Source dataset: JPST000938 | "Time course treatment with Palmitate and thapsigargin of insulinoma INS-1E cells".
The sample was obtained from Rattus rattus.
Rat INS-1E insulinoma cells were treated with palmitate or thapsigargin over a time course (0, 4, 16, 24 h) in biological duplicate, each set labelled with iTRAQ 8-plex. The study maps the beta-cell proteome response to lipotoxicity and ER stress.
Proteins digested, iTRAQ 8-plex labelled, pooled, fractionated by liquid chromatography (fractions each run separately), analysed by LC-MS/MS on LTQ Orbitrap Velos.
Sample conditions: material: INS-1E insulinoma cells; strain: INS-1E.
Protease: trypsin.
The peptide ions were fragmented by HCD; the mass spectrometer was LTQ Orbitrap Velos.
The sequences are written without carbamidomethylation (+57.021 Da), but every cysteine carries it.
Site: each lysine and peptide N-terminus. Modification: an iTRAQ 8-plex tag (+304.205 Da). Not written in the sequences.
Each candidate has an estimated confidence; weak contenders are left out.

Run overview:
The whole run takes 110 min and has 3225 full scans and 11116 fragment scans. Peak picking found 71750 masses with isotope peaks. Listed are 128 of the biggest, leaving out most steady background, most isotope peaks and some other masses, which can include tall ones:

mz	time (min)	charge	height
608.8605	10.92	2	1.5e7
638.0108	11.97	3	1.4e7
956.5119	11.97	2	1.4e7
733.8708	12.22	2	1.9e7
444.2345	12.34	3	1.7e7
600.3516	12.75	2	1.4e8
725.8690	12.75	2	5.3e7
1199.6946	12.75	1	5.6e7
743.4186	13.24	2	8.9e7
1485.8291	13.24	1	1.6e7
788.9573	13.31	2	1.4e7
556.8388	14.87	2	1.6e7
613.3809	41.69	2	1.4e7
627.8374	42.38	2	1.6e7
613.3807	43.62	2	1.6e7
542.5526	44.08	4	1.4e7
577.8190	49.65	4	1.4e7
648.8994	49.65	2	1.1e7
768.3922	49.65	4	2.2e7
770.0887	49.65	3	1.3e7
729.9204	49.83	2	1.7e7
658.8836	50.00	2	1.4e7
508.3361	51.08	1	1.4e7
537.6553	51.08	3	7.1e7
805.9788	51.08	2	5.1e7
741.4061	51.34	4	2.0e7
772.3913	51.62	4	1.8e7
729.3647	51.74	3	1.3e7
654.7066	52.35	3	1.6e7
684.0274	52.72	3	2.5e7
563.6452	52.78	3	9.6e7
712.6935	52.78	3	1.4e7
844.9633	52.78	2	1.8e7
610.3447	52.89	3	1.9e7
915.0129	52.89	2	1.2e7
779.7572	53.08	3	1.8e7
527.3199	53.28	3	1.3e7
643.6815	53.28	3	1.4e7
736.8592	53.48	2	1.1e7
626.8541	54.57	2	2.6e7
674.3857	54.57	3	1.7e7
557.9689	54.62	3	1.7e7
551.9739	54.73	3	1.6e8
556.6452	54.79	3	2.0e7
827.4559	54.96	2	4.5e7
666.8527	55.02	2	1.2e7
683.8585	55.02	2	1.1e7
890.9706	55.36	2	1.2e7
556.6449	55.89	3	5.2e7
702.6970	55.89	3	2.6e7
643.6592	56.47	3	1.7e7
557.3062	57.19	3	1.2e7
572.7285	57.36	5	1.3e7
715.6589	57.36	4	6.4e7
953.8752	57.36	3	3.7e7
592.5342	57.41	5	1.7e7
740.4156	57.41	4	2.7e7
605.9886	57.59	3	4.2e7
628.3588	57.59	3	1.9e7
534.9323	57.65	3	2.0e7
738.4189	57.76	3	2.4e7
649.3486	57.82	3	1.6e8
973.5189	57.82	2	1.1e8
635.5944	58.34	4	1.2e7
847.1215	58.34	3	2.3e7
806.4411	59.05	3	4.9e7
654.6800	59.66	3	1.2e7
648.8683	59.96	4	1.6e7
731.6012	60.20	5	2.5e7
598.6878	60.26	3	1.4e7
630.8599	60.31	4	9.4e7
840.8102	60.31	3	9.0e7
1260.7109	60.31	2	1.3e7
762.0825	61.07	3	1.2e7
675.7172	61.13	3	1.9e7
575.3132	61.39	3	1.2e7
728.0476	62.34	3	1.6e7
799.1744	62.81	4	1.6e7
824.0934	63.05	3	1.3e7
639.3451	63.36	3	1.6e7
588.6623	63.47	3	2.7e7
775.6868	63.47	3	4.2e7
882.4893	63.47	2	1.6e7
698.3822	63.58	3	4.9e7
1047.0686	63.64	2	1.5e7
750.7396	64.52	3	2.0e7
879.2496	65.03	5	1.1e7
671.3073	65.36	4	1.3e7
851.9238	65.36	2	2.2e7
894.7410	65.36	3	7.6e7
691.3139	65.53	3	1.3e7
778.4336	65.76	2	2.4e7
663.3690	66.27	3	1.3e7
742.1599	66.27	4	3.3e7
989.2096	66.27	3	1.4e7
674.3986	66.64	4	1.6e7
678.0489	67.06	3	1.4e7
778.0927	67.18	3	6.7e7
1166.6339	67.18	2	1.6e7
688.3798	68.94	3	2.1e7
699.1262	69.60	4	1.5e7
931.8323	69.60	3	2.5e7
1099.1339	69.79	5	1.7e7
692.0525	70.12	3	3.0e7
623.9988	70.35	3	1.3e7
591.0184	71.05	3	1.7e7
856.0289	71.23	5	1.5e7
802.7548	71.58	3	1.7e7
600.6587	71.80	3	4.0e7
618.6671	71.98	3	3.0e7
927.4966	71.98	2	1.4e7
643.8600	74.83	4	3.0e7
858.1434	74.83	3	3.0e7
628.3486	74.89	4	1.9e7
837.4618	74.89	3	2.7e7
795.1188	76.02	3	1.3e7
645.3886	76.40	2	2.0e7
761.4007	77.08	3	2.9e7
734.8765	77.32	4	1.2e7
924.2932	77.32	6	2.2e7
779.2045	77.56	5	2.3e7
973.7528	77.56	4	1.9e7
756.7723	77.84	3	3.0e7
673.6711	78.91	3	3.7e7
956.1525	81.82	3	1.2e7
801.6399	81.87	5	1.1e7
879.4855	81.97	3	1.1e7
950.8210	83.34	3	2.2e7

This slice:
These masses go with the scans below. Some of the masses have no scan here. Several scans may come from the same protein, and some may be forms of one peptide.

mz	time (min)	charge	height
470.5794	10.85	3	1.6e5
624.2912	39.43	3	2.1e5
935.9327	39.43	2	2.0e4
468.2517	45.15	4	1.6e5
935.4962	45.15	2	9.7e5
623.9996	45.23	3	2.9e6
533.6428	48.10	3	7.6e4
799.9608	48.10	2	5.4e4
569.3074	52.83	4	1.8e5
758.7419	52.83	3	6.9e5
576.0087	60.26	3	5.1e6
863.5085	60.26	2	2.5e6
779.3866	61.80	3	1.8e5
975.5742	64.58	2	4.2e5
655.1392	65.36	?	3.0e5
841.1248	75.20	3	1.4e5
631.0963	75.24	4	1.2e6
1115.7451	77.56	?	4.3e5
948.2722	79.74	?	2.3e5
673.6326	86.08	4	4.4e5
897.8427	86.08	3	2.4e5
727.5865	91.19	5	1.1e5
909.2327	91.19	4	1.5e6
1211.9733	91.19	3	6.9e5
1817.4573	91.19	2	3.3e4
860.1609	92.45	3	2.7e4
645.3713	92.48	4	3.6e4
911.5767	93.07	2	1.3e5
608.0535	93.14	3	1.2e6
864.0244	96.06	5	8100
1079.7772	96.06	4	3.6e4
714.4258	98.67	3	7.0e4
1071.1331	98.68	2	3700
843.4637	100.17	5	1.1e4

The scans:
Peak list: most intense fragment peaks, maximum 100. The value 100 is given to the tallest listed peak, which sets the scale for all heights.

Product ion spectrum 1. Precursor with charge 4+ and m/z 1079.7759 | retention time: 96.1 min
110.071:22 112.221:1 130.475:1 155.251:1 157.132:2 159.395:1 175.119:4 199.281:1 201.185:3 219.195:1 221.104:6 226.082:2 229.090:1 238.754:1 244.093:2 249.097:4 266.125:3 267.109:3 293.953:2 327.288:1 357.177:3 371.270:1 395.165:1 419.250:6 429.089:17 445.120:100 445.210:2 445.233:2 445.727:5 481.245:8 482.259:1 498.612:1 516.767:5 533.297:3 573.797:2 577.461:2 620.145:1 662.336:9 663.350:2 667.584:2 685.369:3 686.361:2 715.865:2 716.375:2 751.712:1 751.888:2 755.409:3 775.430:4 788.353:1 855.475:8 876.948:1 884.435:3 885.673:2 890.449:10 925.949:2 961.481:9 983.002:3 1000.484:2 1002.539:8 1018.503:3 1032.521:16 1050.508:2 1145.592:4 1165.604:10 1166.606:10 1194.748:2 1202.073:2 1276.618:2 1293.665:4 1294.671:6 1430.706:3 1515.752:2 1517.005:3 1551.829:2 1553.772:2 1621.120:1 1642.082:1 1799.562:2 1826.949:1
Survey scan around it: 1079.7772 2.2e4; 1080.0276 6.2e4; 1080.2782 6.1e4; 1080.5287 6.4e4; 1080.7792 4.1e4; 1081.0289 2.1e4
Sequence: NNEIDAAIENIEHM(ox)LASENQTVEHQYFGLSYLFR
Chance of being right: 0.90
Assignments:
  110.07 Imm-H
  175.12 y1
  357.18 NEI internal
  395.17 EHQ internal
  419.25 b1
  481.25 YFGL internal
  533.30 b2
  662.34 b3
  663.35 b3+i
  685.37 y5
  686.36 y5+i
  715.87 y11²⁺
  716.38 y11²⁺+i
  775.43 b4
  855.48 y7
  884.44 b13²⁺
  890.45 b5
  961.48 b6
  1002.54 y8
  1032.52 b7
  1145.59 b8
  1165.60 y9
  1166.61 y9+i
  1276.62 y10-NH3
  1293.67 y10
  1430.71 y11

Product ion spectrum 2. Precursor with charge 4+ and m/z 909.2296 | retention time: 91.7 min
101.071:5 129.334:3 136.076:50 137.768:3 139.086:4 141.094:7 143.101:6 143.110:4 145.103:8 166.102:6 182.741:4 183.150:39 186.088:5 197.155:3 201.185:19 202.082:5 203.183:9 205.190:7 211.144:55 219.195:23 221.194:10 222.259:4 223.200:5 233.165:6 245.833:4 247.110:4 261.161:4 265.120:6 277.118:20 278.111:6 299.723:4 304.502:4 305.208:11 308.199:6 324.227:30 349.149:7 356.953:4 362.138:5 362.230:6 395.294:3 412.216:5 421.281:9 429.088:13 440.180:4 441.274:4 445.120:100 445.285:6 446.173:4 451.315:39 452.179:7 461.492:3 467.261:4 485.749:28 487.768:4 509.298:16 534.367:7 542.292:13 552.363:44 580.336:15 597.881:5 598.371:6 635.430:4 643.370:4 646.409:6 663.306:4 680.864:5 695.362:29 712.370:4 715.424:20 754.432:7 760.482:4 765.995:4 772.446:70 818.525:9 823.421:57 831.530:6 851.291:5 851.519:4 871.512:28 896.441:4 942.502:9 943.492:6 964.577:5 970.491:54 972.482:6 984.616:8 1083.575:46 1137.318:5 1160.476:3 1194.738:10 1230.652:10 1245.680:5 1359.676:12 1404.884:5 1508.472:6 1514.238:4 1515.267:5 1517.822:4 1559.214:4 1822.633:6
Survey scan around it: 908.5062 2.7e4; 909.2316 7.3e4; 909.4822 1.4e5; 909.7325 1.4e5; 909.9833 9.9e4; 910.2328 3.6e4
Sequence: GFADQFLFEYSSNYGQAPLPLLVGYTK
Chance of being right: 0.99
Assignments:
  101.07 Imm-Q
  136.08 Imm-Y
  183.15 PL-CO internal
  186.09 GQ internal
  202.08 SN internal
  211.14 PL internal
  233.17 FL-CO internal
  247.11 YT-H2O internal
  261.16 FL internal
  265.12 YT internal
  277.12 FE internal
  278.11 NY internal
  305.21 whole tag
  308.20 PLP internal
  324.23 LPL internal
  349.15 YGQ internal
  362.23 b1
  421.28 PLPL internal
  440.18 FEY internal
  451.32 y1
  452.18 YSSN internal
  509.30 b2
  534.37 PLPLL internal
  552.36 y2
  580.34 b3
  597.88 y8²⁺
  643.37 PLLVGY internal
  695.36 b4
  715.42 y3
  754.43 y4-H2O
  772.45 y4
  823.42 b5
  871.51 y5
  942.50 a6
  943.49 a6+i
  970.49 b6
  1083.58 b7
  1194.74 y8
  1230.65 b8
  1359.68 b9
  1404.88 y10

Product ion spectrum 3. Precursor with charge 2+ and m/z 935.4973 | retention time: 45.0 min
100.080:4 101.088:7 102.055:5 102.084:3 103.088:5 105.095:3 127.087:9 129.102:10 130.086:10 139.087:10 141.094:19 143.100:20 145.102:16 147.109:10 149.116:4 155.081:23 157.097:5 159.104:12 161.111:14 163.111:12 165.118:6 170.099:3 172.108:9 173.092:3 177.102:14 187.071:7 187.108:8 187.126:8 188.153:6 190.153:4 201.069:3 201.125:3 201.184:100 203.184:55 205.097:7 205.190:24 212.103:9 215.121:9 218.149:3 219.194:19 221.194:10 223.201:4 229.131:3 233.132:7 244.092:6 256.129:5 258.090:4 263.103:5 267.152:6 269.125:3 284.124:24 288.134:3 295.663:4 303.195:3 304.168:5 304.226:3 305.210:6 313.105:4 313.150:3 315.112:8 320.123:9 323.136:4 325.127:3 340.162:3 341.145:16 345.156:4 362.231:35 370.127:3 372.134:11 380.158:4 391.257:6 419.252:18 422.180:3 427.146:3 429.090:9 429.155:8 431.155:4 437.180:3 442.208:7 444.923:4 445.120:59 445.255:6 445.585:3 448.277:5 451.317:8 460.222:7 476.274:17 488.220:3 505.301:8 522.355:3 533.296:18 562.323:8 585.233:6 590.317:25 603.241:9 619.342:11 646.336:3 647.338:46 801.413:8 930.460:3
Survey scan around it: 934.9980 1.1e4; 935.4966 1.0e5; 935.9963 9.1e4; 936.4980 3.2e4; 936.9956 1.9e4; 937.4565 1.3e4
Sequence: GGGGGGPGEGFDVAK
Chance of being right: 0.99
Assignments:
  102.06 Imm-E
  305.21 whole tag
  362.23 b1
  391.26 a2
  419.25 b2
  448.28 a3
  451.32 y1
  476.27 b3
  505.30 a4
  522.36 y2
  533.30 b4
  562.32 a5
  590.32 b5
  619.34 a6
  647.34 b6
  801.41 b8
  930.46 b9

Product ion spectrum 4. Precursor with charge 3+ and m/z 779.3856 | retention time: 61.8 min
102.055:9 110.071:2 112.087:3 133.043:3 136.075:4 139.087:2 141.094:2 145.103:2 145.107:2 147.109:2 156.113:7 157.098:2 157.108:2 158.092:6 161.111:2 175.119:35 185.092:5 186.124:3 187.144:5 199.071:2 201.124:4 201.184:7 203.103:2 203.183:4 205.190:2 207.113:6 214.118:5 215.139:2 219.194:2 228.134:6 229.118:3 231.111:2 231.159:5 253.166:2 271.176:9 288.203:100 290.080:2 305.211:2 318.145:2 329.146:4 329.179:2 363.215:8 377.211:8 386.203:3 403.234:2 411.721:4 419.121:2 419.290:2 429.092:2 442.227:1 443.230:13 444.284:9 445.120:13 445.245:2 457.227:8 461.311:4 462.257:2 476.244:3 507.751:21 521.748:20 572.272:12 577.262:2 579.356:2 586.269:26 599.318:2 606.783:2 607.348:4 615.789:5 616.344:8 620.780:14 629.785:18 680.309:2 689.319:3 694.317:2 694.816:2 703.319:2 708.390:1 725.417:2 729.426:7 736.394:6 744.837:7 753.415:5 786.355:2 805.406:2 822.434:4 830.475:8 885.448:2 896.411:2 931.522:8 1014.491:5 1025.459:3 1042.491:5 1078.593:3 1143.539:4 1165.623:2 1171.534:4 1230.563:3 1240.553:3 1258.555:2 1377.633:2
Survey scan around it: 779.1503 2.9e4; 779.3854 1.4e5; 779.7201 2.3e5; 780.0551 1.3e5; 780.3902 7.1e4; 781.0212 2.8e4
Sequence: RYECEESFTTLNVDIR
Chance of being right: 0.99
Assignments:
  102.06 Imm-E
  112.09 Imm-R-NH3
  133.04 Imm-C(cam)
  136.08 Imm-Y
  157.11 y1-H2O
  158.09 y1-NH3
  175.12 y1
  185.09 TT-H2O internal
  186.12 NV-CO internal
  187.14 TL-CO internal
  201.12 DI-CO internal
  203.10 TT internal
  214.12 NV internal
  215.14 TL internal
  228.13 LN internal
  229.12 DI internal
  231.16 b1²⁺
  271.18 y2-NH3
  288.20 y2
  290.08 EC internal
  305.21 whole tag
  329.15 NVD internal
  329.18 TLN internal
  377.21 b3²⁺
  386.20 y3-NH3
  403.23 y3
  419.12 ECE internal
  442.23 LNVD internal
  457.23 b4²⁺
  461.31 b1
  521.75 b5²⁺
  577.26 b6-H2O²⁺
  586.27 b6²⁺
  599.32 y5-NH3
  607.35 b2-NH3
  616.34 y5
  620.78 b7-H2O²⁺
  629.79 b7²⁺
  694.32 b8-H2O²⁺
  694.82 b8-NH3²⁺
  703.32 b8²⁺
  725.42 a3
  729.43 y6
  736.39 b3-NH3
  744.84 b9-H2O²⁺
  753.42 b3
  830.48 y7
  896.41 b4-NH3
  931.52 y8
  1014.49 a5
  1025.46 b5-NH3
  1042.49 b5
  1078.59 y9
  1143.54 a6
  1165.62 y10
  1171.53 b6
  1230.56 a7
  1240.55 b7-H2O
  1258.56 b7

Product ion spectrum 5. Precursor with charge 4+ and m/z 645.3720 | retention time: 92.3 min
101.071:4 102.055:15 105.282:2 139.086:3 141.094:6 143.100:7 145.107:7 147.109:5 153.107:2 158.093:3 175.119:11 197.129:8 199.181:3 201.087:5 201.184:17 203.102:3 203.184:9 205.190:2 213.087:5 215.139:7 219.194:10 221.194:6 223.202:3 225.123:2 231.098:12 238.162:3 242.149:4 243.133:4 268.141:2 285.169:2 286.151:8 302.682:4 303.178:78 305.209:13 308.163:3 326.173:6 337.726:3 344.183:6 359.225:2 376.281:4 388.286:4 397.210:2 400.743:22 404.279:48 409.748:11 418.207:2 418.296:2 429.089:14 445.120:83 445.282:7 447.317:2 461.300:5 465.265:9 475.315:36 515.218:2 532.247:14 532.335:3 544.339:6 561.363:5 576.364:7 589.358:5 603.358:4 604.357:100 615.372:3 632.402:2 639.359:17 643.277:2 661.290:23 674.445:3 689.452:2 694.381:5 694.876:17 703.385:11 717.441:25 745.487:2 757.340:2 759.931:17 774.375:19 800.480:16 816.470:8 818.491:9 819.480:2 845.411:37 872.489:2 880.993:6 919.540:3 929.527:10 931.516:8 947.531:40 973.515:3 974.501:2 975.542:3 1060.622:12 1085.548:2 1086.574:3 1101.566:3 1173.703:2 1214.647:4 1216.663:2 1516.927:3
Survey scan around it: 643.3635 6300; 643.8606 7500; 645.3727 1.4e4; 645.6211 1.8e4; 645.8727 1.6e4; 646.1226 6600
Sequence: VAEITELIQKALENDQR
Chance of being right: 0.99
Assignments:
  101.07 Imm-Q
  102.06 Imm-E
  158.09 y1-NH3
  175.12 y1
  197.13 IT-H2O internal
  201.09 AE internal
  203.10 TE-CO internal
  213.09 TE-H2O internal
  215.14 IT internal
  225.12 EI-H2O internal
  231.10 TE internal
  242.15 IQ internal
  243.13 EI internal
  285.17 y2-H2O
  286.15 y2-NH3
  303.18 y2
  305.21 whole tag
  326.17 EIT-H2O internal
  344.18 EIT internal
  376.28 a1
  404.28 b1
  418.21 y3
  447.32 a2
  475.32 b2
  515.22 y4-NH3
  532.25 y4
  561.36 QK internal
  576.36 a3
  604.36 b3
  632.40 QKA internal
  639.36 y8²⁺
  643.28 y5-H2O
  661.29 y5
  674.45 IQK internal
  689.45 a4
  694.38 y9-H2O²⁺
  694.88 y9-NH3²⁺
  703.39 y9²⁺
  717.44 b4
  745.49 IQKA internal
  757.34 y6-NH3
  759.93 y10²⁺
  774.38 y6
  800.48 b5-H2O
  816.47 y11²⁺
  818.49 b5
  845.41 y7
  872.49 y12-NH3²⁺
  880.99 y12²⁺
  919.54 a6
  929.53 b6-H2O
  931.52 y13²⁺
  947.53 b6
  1060.62 b7
  1173.70 b8

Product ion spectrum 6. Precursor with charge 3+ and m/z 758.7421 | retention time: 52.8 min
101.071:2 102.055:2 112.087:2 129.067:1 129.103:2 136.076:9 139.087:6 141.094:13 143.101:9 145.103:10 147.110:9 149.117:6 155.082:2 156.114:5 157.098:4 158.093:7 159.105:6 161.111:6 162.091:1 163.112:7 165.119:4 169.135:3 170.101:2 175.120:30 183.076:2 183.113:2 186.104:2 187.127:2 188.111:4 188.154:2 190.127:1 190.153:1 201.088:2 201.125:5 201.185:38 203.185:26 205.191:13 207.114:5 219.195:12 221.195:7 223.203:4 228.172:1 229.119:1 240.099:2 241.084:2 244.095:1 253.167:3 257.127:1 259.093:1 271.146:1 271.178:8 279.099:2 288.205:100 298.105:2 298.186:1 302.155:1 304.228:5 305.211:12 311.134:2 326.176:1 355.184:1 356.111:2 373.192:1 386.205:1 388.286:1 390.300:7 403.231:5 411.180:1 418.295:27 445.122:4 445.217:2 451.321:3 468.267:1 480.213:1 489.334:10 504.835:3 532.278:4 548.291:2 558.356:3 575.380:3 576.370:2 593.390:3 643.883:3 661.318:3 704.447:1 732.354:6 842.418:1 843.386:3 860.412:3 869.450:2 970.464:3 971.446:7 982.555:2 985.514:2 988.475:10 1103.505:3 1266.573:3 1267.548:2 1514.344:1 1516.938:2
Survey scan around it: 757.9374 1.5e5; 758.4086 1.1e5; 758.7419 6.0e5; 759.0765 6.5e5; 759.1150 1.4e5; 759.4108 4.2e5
Sequence: IASKYDQQAEEDLR
Chance of being right: 0.99
Assignments:
  101.07 Imm-Q
  102.06 Imm-E
  112.09 Imm-R-NH3
  136.08 Imm-Y
  158.09 y1-NH3
  175.12 y1
  183.08 AE-H2O internal
  201.09 AE internal
  201.13 DL-CO internal
  229.12 DL internal
  241.08 EE-H2O internal
  244.10 DQ internal
  257.13 QQ internal
  259.09 EE internal
  271.18 y2-NH3
  279.10 YD internal
  288.21 y2
  305.21 whole tag
  386.21 y3-NH3
  390.30 a1
  403.23 y3
  418.30 b1
  489.33 b2
  504.84 b4²⁺
  532.28 y4
  558.36 b3-H2O
  576.37 b3
  643.88 b6²⁺
  661.32 y5
  732.35 y6
  842.42 y7-H2O
  843.39 y7-NH3
  860.41 y7
  970.46 y8-H2O
  971.45 y8-NH3
  985.51 b12-NH3²⁺
  988.48 y8
  1103.51 y9
  1266.57 y10

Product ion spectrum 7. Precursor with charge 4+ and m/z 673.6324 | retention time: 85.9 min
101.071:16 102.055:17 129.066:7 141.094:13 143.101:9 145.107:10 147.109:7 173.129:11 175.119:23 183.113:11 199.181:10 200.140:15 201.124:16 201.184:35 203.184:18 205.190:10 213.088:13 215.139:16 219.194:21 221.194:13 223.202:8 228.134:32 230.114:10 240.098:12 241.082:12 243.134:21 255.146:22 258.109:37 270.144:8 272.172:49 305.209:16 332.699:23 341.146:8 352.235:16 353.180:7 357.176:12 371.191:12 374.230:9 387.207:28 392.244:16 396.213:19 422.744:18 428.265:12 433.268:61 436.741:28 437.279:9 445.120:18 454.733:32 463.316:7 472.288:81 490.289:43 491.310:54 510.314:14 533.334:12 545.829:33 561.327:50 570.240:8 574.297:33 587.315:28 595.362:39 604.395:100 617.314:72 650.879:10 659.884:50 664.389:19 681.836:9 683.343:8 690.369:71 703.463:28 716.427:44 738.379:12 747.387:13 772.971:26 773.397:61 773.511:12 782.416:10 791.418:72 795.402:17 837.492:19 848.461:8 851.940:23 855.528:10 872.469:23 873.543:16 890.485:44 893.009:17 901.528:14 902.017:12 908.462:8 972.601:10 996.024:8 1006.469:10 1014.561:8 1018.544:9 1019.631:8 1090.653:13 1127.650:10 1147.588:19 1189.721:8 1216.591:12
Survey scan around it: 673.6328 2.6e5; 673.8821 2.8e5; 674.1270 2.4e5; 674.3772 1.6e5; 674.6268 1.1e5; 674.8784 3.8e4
Sequence: QGAETVQELLEVAKDSIPR
Chance of being right: 0.99
Assignments:
  101.07 Imm-Q
  102.06 Imm-E
  129.07 GA internal
  173.13 TV-CO internal
  175.12 y1
  183.11 TV-H2O internal
  201.12 TV internal
  215.14 EL-CO internal
  228.13 y4-NH3²⁺
  230.11 QE-CO internal
  240.10 QE-H2O internal
  243.13 EL internal
  255.15 y2-NH3
  258.11 QE internal
  272.17 y2
  305.21 whole tag
  353.18 QEL-H2O internal
  357.18 VQE internal
  371.19 QEL internal
  433.27 b1
  472.29 y4
  490.29 b2
  510.31 y6²⁺
  533.33 a3
  545.83 y7²⁺
  561.33 b3
  587.32 y5
  595.36 y8²⁺
  650.88 y9-H2O²⁺
  659.88 y9²⁺
  690.37 b4
  716.43 y10²⁺
  772.97 y11²⁺
  773.40 b5-H2O
  791.42 b5
  837.49 y12²⁺
  872.47 b6-H2O
  890.49 b6
  893.01 y13-NH3²⁺
  901.53 y13²⁺
  902.02 y13²⁺+i
  1018.54 b7
  1090.65 y7
  1147.59 b8
  1189.72 y8

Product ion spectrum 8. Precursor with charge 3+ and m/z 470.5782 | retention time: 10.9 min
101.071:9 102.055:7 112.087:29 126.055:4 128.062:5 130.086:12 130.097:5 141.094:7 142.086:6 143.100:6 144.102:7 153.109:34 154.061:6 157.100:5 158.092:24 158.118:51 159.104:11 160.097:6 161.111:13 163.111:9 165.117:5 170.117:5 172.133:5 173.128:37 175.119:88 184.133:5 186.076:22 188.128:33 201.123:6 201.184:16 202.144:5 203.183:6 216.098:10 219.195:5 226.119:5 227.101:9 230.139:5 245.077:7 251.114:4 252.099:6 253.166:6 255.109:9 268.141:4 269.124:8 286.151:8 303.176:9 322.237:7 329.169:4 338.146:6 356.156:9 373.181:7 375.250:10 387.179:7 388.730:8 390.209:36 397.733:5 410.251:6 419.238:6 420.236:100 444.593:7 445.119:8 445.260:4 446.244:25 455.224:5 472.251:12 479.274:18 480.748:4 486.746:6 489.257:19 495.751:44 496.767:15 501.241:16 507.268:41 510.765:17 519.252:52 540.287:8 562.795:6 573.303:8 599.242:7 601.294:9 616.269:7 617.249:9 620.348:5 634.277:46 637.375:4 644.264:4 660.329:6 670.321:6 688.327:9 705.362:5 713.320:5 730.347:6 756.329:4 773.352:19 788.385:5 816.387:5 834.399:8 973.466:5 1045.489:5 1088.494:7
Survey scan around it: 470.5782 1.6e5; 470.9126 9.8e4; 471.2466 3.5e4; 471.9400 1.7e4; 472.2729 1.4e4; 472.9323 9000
Sequence: DSLRDESQR
Chance of being right: 0.95
Assignments:
  101.07 Imm-Q
  102.06 Imm-E
  112.09 Imm-R-NH3
  158.09 y1-NH3
  173.13 SL-CO internal
  175.12 y1
  201.12 SL internal
  216.10 SQ internal
  245.08 DE internal
  286.15 y2-NH3
  303.18 y2
  373.18 y3-NH3
  387.18 y6-NH3²⁺
  388.73 b4²⁺
  390.21 y3
  420.24 b1
  446.24 b5²⁺
  472.25 SLRD internal
  479.27 a2
  486.75 y8-H2O²⁺
  489.26 b2-H2O
  495.75 y8²⁺
  501.24 y4-H2O
  507.27 b2
  510.77 b6²⁺
  519.25 y4
  616.27 y5-H2O
  617.25 y5-NH3
  620.35 b3
  634.28 y5
  705.36 precursor²⁺
  773.35 y6-NH3
  973.47 y8-NH3

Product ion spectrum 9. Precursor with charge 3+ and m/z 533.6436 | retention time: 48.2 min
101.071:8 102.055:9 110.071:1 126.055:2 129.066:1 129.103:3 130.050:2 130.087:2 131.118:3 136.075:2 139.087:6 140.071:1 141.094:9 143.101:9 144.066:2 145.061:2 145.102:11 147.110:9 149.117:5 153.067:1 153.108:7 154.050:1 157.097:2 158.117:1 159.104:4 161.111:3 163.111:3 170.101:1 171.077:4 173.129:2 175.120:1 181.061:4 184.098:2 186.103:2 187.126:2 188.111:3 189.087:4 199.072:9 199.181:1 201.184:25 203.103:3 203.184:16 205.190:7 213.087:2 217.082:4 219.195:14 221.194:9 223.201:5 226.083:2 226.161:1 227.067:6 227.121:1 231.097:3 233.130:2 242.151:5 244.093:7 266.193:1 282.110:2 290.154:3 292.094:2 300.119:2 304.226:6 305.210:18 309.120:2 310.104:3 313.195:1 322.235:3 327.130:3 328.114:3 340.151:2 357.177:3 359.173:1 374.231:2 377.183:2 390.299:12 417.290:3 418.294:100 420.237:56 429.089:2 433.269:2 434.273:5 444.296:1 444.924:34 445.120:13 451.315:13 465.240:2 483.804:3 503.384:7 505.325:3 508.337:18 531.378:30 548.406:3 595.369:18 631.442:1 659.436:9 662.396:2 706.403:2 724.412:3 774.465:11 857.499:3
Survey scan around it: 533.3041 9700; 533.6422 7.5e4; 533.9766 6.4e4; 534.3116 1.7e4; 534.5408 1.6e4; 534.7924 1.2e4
Sequence: LLQDTESGK
Chance of being right: 0.99
Assignments:
  101.07 Imm-Q
  102.06 Imm-E
  226.16 y1²⁺
  305.21 whole tag
  357.18 LQD internal
  390.30 a1
  418.29 b1
  451.32 y1
  503.38 a2
  508.34 y2
  531.38 b2
  595.37 y3
  631.44 a3
  659.44 b3
  706.40 y4-H2O
  724.41 y4
  774.47 b4
  857.50 b5-H2O

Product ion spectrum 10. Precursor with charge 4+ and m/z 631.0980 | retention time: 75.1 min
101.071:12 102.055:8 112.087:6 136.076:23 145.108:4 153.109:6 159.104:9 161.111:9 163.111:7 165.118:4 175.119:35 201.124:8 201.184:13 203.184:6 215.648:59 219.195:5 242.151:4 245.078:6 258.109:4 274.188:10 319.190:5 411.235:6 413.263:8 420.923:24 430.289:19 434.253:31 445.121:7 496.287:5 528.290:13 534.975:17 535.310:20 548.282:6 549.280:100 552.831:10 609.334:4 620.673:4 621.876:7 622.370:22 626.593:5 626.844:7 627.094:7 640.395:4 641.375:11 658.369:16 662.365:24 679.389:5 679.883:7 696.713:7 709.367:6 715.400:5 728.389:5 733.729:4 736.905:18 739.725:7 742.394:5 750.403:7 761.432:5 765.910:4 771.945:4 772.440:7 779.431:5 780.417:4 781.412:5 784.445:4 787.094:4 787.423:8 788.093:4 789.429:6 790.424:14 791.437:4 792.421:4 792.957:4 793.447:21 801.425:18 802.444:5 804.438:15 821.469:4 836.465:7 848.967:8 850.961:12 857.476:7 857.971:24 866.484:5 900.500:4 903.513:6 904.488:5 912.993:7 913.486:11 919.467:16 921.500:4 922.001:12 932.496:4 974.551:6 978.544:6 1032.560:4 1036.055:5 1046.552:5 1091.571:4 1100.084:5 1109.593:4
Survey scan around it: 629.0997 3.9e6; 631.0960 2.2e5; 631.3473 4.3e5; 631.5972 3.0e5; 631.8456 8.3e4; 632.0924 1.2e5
Sequence: EDLQELNDRLAVYIDRVR
Chance of being right: 0.99
Assignments:
  101.07 Imm-Q
  102.06 Imm-E
  112.09 Imm-R-NH3
  136.08 Imm-Y
  175.12 y1
  215.65 y3²⁺
  242.15 LQ internal
  258.11 QE internal
  274.19 y2
  411.24 y6²⁺
  413.26 y3-NH3
  420.92 y10³⁺
  430.29 y3
  434.25 b1
  496.29 y8²⁺
  528.29 y4-NH3
  534.98 y13³⁺
  535.31 y13³⁺+i
  548.28 YIDR internal
  549.28 b2
  552.83 y9²⁺
  620.67 y15³⁺
  621.88 y10-H2O²⁺
  622.37 y10-NH3²⁺
  626.59 precursor-H2O⁴⁺
  626.84 precursor-NH3⁴⁺
  627.09 precursor-NH3⁴⁺+i
  640.40 y5-H2O
  641.38 y5-NH3
  658.37 y16³⁺
  662.37 b3
  679.39 y11-H2O²⁺
  679.88 y11-NH3²⁺
  696.71 y17³⁺
  709.37 b9²⁺
  736.91 y12-NH3²⁺
  765.91 b10²⁺
  790.42 b4
  791.44 b4+i
  792.42 b11-H2O²⁺
  792.96 y13-H2O²⁺
  793.45 y13-NH3²⁺
  801.43 b11²⁺
  804.44 y6-NH3
  821.47 y6
  850.96 b12²⁺
  857.48 y14-H2O²⁺
  857.97 y14-NH3²⁺
  866.48 y14²⁺
  903.51 y7-NH3
  919.47 b5
  921.50 y15-H2O²⁺
  922.00 y15-NH3²⁺
  932.50 b13²⁺
  974.55 y8-NH3
  978.54 y16-NH3²⁺
  1032.56 b6
  1036.06 y17-NH3²⁺
  1046.55 b15²⁺

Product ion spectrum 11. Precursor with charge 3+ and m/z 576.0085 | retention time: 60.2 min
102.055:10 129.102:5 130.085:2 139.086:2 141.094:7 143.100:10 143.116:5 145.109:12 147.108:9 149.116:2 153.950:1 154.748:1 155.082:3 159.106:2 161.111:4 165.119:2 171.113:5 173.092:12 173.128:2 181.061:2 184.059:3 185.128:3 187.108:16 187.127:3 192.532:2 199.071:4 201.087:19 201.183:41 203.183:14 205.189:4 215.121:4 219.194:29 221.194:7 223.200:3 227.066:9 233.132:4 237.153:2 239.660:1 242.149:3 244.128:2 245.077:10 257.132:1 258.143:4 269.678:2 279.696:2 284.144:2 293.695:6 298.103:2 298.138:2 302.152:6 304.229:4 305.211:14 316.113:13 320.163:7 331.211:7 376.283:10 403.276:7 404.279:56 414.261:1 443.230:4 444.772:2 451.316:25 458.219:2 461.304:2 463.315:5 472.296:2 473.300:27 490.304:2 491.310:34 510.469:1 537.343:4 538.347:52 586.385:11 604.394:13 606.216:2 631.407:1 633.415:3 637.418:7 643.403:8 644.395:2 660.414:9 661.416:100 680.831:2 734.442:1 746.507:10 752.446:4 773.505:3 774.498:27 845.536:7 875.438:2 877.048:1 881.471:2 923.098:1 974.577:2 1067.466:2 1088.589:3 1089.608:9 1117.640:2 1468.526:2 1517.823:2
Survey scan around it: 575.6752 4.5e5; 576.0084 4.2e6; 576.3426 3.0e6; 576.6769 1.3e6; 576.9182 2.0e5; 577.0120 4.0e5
Sequence: VSLGLAEDVSK
Chance of being right: 0.99
Assignments:
  102.06 Imm-E
  143.12 LG-CO internal
  171.11 LG internal
  173.09 AE-CO internal
  185.13 LA internal
  187.11 VS internal
  201.09 AE internal
  227.07 ED-H2O internal
  242.15 GLA internal
  245.08 ED internal
  258.14 SLG internal
  269.68 y2²⁺
  298.10 AED-H2O internal
  305.21 whole tag
  316.11 AED internal
  376.28 a1
  404.28 b1
  451.32 y1
  463.32 a2
  473.30 b2-H2O
  491.31 b2
  538.35 y2
  586.39 b3-H2O
  604.39 b3
  633.42 a4
  637.42 y3
  643.40 b4-H2O
  661.42 b4
  734.44 y4-H2O
  746.51 a5
  752.45 y4
  774.50 b5
  845.54 b6
  974.58 b7
  1089.61 b8

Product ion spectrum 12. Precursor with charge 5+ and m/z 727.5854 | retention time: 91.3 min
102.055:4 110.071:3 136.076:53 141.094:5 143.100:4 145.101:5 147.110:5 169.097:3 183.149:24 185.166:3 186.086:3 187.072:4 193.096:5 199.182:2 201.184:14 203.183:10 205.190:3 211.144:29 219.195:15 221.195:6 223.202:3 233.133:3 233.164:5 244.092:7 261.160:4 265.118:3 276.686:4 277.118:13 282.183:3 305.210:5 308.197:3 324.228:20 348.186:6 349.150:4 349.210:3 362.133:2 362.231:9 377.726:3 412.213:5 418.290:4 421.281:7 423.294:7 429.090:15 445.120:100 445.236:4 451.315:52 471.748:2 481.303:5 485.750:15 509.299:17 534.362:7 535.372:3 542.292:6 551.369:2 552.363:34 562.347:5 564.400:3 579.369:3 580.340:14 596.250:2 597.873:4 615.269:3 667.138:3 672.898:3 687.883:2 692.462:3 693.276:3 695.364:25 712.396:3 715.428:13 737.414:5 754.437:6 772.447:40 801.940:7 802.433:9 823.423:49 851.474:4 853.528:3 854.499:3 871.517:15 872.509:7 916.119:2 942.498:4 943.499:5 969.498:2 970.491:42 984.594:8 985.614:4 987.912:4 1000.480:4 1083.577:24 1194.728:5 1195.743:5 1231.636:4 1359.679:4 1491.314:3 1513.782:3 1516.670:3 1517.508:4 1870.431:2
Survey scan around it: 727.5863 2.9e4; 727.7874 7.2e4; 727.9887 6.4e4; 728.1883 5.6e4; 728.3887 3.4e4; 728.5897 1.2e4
The same neutral mass as scan 2, at another charge and at about the same time. The peaks in common include that scan's b9, y1, y2, y3, y4, y5, y8 and y8²⁺.
Sequence: GFADQFLFEYSSNYGQAPLPLLVGYTK
Chance of being right: 0.99
Assignments:
  102.06 Imm-E
  136.08 Imm-Y
  169.10 AP internal
  183.15 PL-CO internal
  186.09 GQ internal
  187.07 AD internal
  211.14 PL internal
  233.16 FL-CO internal
  244.09 DQ internal
  261.16 FL internal
  265.12 YT internal
  276.69 y2²⁺
  277.12 FE internal
  282.18 APL internal
  305.21 whole tag
  308.20 PLP internal
  324.23 LPL internal
  349.15 YGQ internal
  349.21 y3-H2O²⁺
  362.23 b1
  377.73 y4-H2O²⁺
  421.28 PLPL internal
  423.29 PLLV internal
  451.32 y1
  481.30 a2
  509.30 b2
  534.36 y2-H2O
  535.37 y2-H2O+i
  552.36 y2
  580.34 b3
  597.87 y8²⁺
  695.36 b4
  715.43 y3
  754.44 y4-H2O
  772.45 y4
  823.42 b5
  854.50 y5-NH3
  871.52 y5
  872.51 y5+i
  942.50 a6
  943.50 a6+i
  970.49 b6
  984.59 y6
  1083.58 b7
  1194.73 y8
  1195.74 y8+i
  1359.68 b9

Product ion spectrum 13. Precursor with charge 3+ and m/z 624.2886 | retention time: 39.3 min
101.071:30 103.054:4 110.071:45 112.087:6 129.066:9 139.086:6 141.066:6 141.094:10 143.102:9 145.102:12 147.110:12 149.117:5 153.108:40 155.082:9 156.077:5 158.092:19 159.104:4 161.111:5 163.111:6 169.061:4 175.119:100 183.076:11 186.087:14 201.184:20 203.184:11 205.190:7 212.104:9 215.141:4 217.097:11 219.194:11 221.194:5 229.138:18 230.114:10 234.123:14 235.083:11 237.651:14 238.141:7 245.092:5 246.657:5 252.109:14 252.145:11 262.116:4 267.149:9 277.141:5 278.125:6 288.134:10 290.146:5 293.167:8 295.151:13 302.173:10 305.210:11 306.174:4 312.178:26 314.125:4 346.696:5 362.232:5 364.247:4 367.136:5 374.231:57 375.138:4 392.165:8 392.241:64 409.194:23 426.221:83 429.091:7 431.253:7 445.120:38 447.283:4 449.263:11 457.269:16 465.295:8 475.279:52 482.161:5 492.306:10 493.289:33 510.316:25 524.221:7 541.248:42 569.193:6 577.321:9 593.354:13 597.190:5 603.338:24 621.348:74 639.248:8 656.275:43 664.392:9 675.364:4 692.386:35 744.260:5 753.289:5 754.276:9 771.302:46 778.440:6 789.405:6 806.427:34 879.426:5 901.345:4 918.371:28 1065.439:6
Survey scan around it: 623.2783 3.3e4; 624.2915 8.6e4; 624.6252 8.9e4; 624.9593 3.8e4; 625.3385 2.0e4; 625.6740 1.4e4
Sequence: STQANFFDDDNHR
Chance of being right: 0.99
Assignments:
  101.07 Imm-Q
  110.07 Imm-H
  112.09 Imm-R-NH3
  158.09 y1-NH3
  175.12 y1
  186.09 AN internal
  212.10 TQ-H2O internal
  230.11 TQ internal
  234.12 NF-CO internal
  252.11 NH internal
  262.12 NF internal
  295.15 y2-NH3
  305.21 whole tag
  312.18 y2
  364.25 a1
  367.14 DNH internal
  392.24 b1
  409.19 y3-NH3
  426.22 y3
  465.30 a2
  475.28 b2-H2O
  482.16 DDNH internal
  493.29 b2
  524.22 y4-NH3
  541.25 y4
  593.35 a3
  603.34 b3-H2O
  621.35 b3
  639.25 y5-NH3
  656.28 y5
  664.39 a4
  675.36 b4-NH3
  692.39 b4
  753.29 y6-H2O
  754.28 y6-NH3
  771.30 y6
  778.44 a5
  789.41 b5-NH3
  806.43 b5
  901.35 y7-NH3
  918.37 y7
  1065.44 y8

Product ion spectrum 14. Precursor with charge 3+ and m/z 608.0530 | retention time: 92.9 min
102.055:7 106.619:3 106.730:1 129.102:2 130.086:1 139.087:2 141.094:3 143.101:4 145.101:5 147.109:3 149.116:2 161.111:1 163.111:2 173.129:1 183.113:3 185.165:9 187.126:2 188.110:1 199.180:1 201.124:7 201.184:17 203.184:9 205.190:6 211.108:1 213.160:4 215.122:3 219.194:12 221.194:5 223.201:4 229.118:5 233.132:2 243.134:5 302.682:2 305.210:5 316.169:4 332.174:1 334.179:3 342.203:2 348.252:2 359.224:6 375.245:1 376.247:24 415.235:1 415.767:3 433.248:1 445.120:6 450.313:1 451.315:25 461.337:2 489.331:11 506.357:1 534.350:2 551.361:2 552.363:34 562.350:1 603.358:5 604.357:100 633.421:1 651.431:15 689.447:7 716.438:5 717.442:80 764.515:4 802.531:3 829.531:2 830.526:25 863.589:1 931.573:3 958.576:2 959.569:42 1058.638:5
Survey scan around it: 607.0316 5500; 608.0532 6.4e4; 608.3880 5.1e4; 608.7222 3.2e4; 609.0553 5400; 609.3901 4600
Sequence: ALDLIEVLVTK
Chance of being right: 0.99
Assignments:
  102.06 Imm-E
  173.13 VT-CO internal
  183.11 VT-H2O internal
  185.17 VL-CO internal
  201.12 VT internal
  213.16 VL internal
  229.12 LD internal
  243.13 IE internal
  305.21 whole tag
  342.20 LDL internal
  348.25 a1
  376.25 b1
  451.32 y1
  461.34 a2
  489.33 b2
  534.35 y2-H2O
  552.36 y2
  604.36 b3
  633.42 y3-H2O
  651.43 y3
  689.45 a4
  717.44 b4
  764.52 y4
  802.53 a5
  830.53 b5
  863.59 y5
  931.57 a6
  959.57 b6
  1058.64 b7

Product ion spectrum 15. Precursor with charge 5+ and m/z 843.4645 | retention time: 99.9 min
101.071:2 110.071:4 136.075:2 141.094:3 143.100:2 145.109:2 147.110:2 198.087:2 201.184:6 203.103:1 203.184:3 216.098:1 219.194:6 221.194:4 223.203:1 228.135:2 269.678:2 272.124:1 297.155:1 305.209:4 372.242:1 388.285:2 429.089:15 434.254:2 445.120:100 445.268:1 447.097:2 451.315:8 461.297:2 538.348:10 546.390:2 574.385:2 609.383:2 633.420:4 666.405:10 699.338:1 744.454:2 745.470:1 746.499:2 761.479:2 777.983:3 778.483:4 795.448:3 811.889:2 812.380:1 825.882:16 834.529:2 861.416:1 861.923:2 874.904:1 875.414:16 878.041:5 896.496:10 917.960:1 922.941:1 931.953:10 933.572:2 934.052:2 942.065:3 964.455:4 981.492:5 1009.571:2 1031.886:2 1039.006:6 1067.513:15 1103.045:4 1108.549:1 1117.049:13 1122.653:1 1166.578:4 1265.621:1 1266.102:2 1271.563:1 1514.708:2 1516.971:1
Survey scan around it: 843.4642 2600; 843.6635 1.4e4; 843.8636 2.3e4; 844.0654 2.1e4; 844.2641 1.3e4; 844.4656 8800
Sequence: not identified

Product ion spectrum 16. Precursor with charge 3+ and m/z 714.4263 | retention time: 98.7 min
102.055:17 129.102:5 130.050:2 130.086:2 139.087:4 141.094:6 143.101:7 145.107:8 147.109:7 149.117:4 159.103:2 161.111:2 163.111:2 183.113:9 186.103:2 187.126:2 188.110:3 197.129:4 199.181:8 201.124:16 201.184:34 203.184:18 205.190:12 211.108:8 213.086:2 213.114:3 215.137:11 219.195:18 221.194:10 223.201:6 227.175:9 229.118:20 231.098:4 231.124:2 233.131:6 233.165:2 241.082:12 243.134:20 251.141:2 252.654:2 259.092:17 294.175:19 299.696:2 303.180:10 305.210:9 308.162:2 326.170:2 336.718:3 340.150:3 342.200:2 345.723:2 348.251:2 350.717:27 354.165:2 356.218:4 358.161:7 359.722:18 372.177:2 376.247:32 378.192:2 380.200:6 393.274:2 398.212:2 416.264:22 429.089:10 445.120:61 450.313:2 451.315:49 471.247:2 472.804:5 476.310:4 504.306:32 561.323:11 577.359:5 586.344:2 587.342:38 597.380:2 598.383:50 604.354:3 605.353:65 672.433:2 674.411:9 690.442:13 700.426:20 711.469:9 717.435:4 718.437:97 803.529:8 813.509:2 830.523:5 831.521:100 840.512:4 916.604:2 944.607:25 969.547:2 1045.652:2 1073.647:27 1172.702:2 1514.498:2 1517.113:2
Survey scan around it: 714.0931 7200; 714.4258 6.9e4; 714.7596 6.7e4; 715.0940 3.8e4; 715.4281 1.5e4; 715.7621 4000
Sequence: AQTLLLEVEEIFK
Chance of being right: 0.99
Assignments:
  102.06 Imm-E
  197.13 TL-H2O internal
  199.18 LL-CO internal
  201.12 EV-CO internal
  211.11 EV-H2O internal
  215.14 TL internal
  227.18 LL internal
  229.12 EV internal
  231.10 EE-CO internal
  241.08 EE-H2O internal
  243.13 LE internal
  259.09 EE internal
  299.70 y2²⁺
  305.21 whole tag
  340.15 EVE-H2O internal
  342.20 LEV internal
  348.25 a1
  354.17 EEI-H2O internal
  356.22 LLE internal
  358.16 EVE internal
  372.18 EEI internal
  376.25 b1
  451.32 y1
  471.25 LEVE internal
  476.31 a2
  504.31 b2
  577.36 a3
  587.34 b3-H2O
  598.38 y2
  605.35 b3
  690.44 a4
  700.43 b4-H2O
  711.47 y3
  718.44 b4
  803.53 a5
  813.51 b5-H2O
  831.52 b5
  840.51 y4
  916.60 a6
  944.61 b6
  969.55 y5
  1045.65 a7
  1073.65 b7
  1172.70 b8

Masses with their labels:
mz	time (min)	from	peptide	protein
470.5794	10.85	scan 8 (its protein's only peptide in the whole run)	DSLRDESQR	Ccdc43 (rests on one peptide)
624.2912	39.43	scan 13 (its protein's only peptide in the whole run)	STQANFFDDDNHR	Smg1 (rests on one peptide)
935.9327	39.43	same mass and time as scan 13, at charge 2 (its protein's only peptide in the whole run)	STQANFFDDDNHR	Smg1 (rests on one peptide)
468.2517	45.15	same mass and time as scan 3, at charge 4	GGGGGGPGEGFDVAK	Drg1
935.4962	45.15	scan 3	GGGGGGPGEGFDVAK	Drg1
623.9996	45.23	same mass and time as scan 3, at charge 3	GGGGGGPGEGFDVAK	Drg1
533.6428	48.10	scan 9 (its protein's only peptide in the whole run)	LLQDTESGK	Cabin1 (rests on one peptide)
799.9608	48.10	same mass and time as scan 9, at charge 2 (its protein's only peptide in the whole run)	LLQDTESGK	Cabin1 (rests on one peptide)
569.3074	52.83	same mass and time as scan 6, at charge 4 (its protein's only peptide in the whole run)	IASKYDQQAEEDLR	Cnn3 (rests on one peptide)
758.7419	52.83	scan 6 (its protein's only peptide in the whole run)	IASKYDQQAEEDLR	Cnn3 (rests on one peptide)
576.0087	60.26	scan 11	VSLGLAEDVSK	Hmgcr
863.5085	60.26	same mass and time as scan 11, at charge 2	VSLGLAEDVSK	Hmgcr
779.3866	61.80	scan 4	RYECEESFTTLNVDIR	Usp9x
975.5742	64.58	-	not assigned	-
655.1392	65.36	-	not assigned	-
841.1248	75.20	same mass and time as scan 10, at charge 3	EDLQELNDRLAVYIDRVR	Lmna
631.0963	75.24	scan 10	EDLQELNDRLAVYIDRVR	Lmna
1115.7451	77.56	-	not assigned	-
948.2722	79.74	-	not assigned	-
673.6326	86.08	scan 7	QGAETVQELLEVAKDSIPR	Entpd5
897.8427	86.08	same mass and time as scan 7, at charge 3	QGAETVQELLEVAKDSIPR	Entpd5
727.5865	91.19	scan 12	GFADQFLFEYSSNYGQAPLPLLVGYTK	Gc
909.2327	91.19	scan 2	GFADQFLFEYSSNYGQAPLPLLVGYTK	Gc
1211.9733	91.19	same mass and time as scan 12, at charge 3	GFADQFLFEYSSNYGQAPLPLLVGYTK	Gc
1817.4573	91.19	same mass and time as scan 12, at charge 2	GFADQFLFEYSSNYGQAPLPLLVGYTK	Gc
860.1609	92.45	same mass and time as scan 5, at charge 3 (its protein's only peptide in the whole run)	VAEITELIQKALENDQR	Exosc9 (rests on one peptide)
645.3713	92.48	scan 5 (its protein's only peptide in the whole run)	VAEITELIQKALENDQR	Exosc9 (rests on one peptide)
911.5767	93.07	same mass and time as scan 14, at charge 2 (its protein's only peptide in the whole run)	ALDLIEVLVTK	Mybbp1a (rests on one peptide)
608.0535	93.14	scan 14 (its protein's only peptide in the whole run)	ALDLIEVLVTK	Mybbp1a (rests on one peptide)
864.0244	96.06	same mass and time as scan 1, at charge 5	NNEIDAAIENIEHM(ox)LASENQTVEHQYFGLSYLFR	Lrpprc
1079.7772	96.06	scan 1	NNEIDAAIENIEHM(ox)LASENQTVEHQYFGLSYLFR	Lrpprc
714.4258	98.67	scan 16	AQTLLLEVEEIFK	Entpd5
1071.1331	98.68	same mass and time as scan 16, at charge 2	AQTLLLEVEEIFK	Entpd5
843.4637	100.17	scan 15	not assigned	-

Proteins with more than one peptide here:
- Scans 7 and 16: 2 peptides of Ectonucleoside triphosphate diphosphohydrolase 5 (Entpd5, Q6P6S9, Rattus norvegicus). These scans cover residues 98-116 and 140-152 of its 427 residues.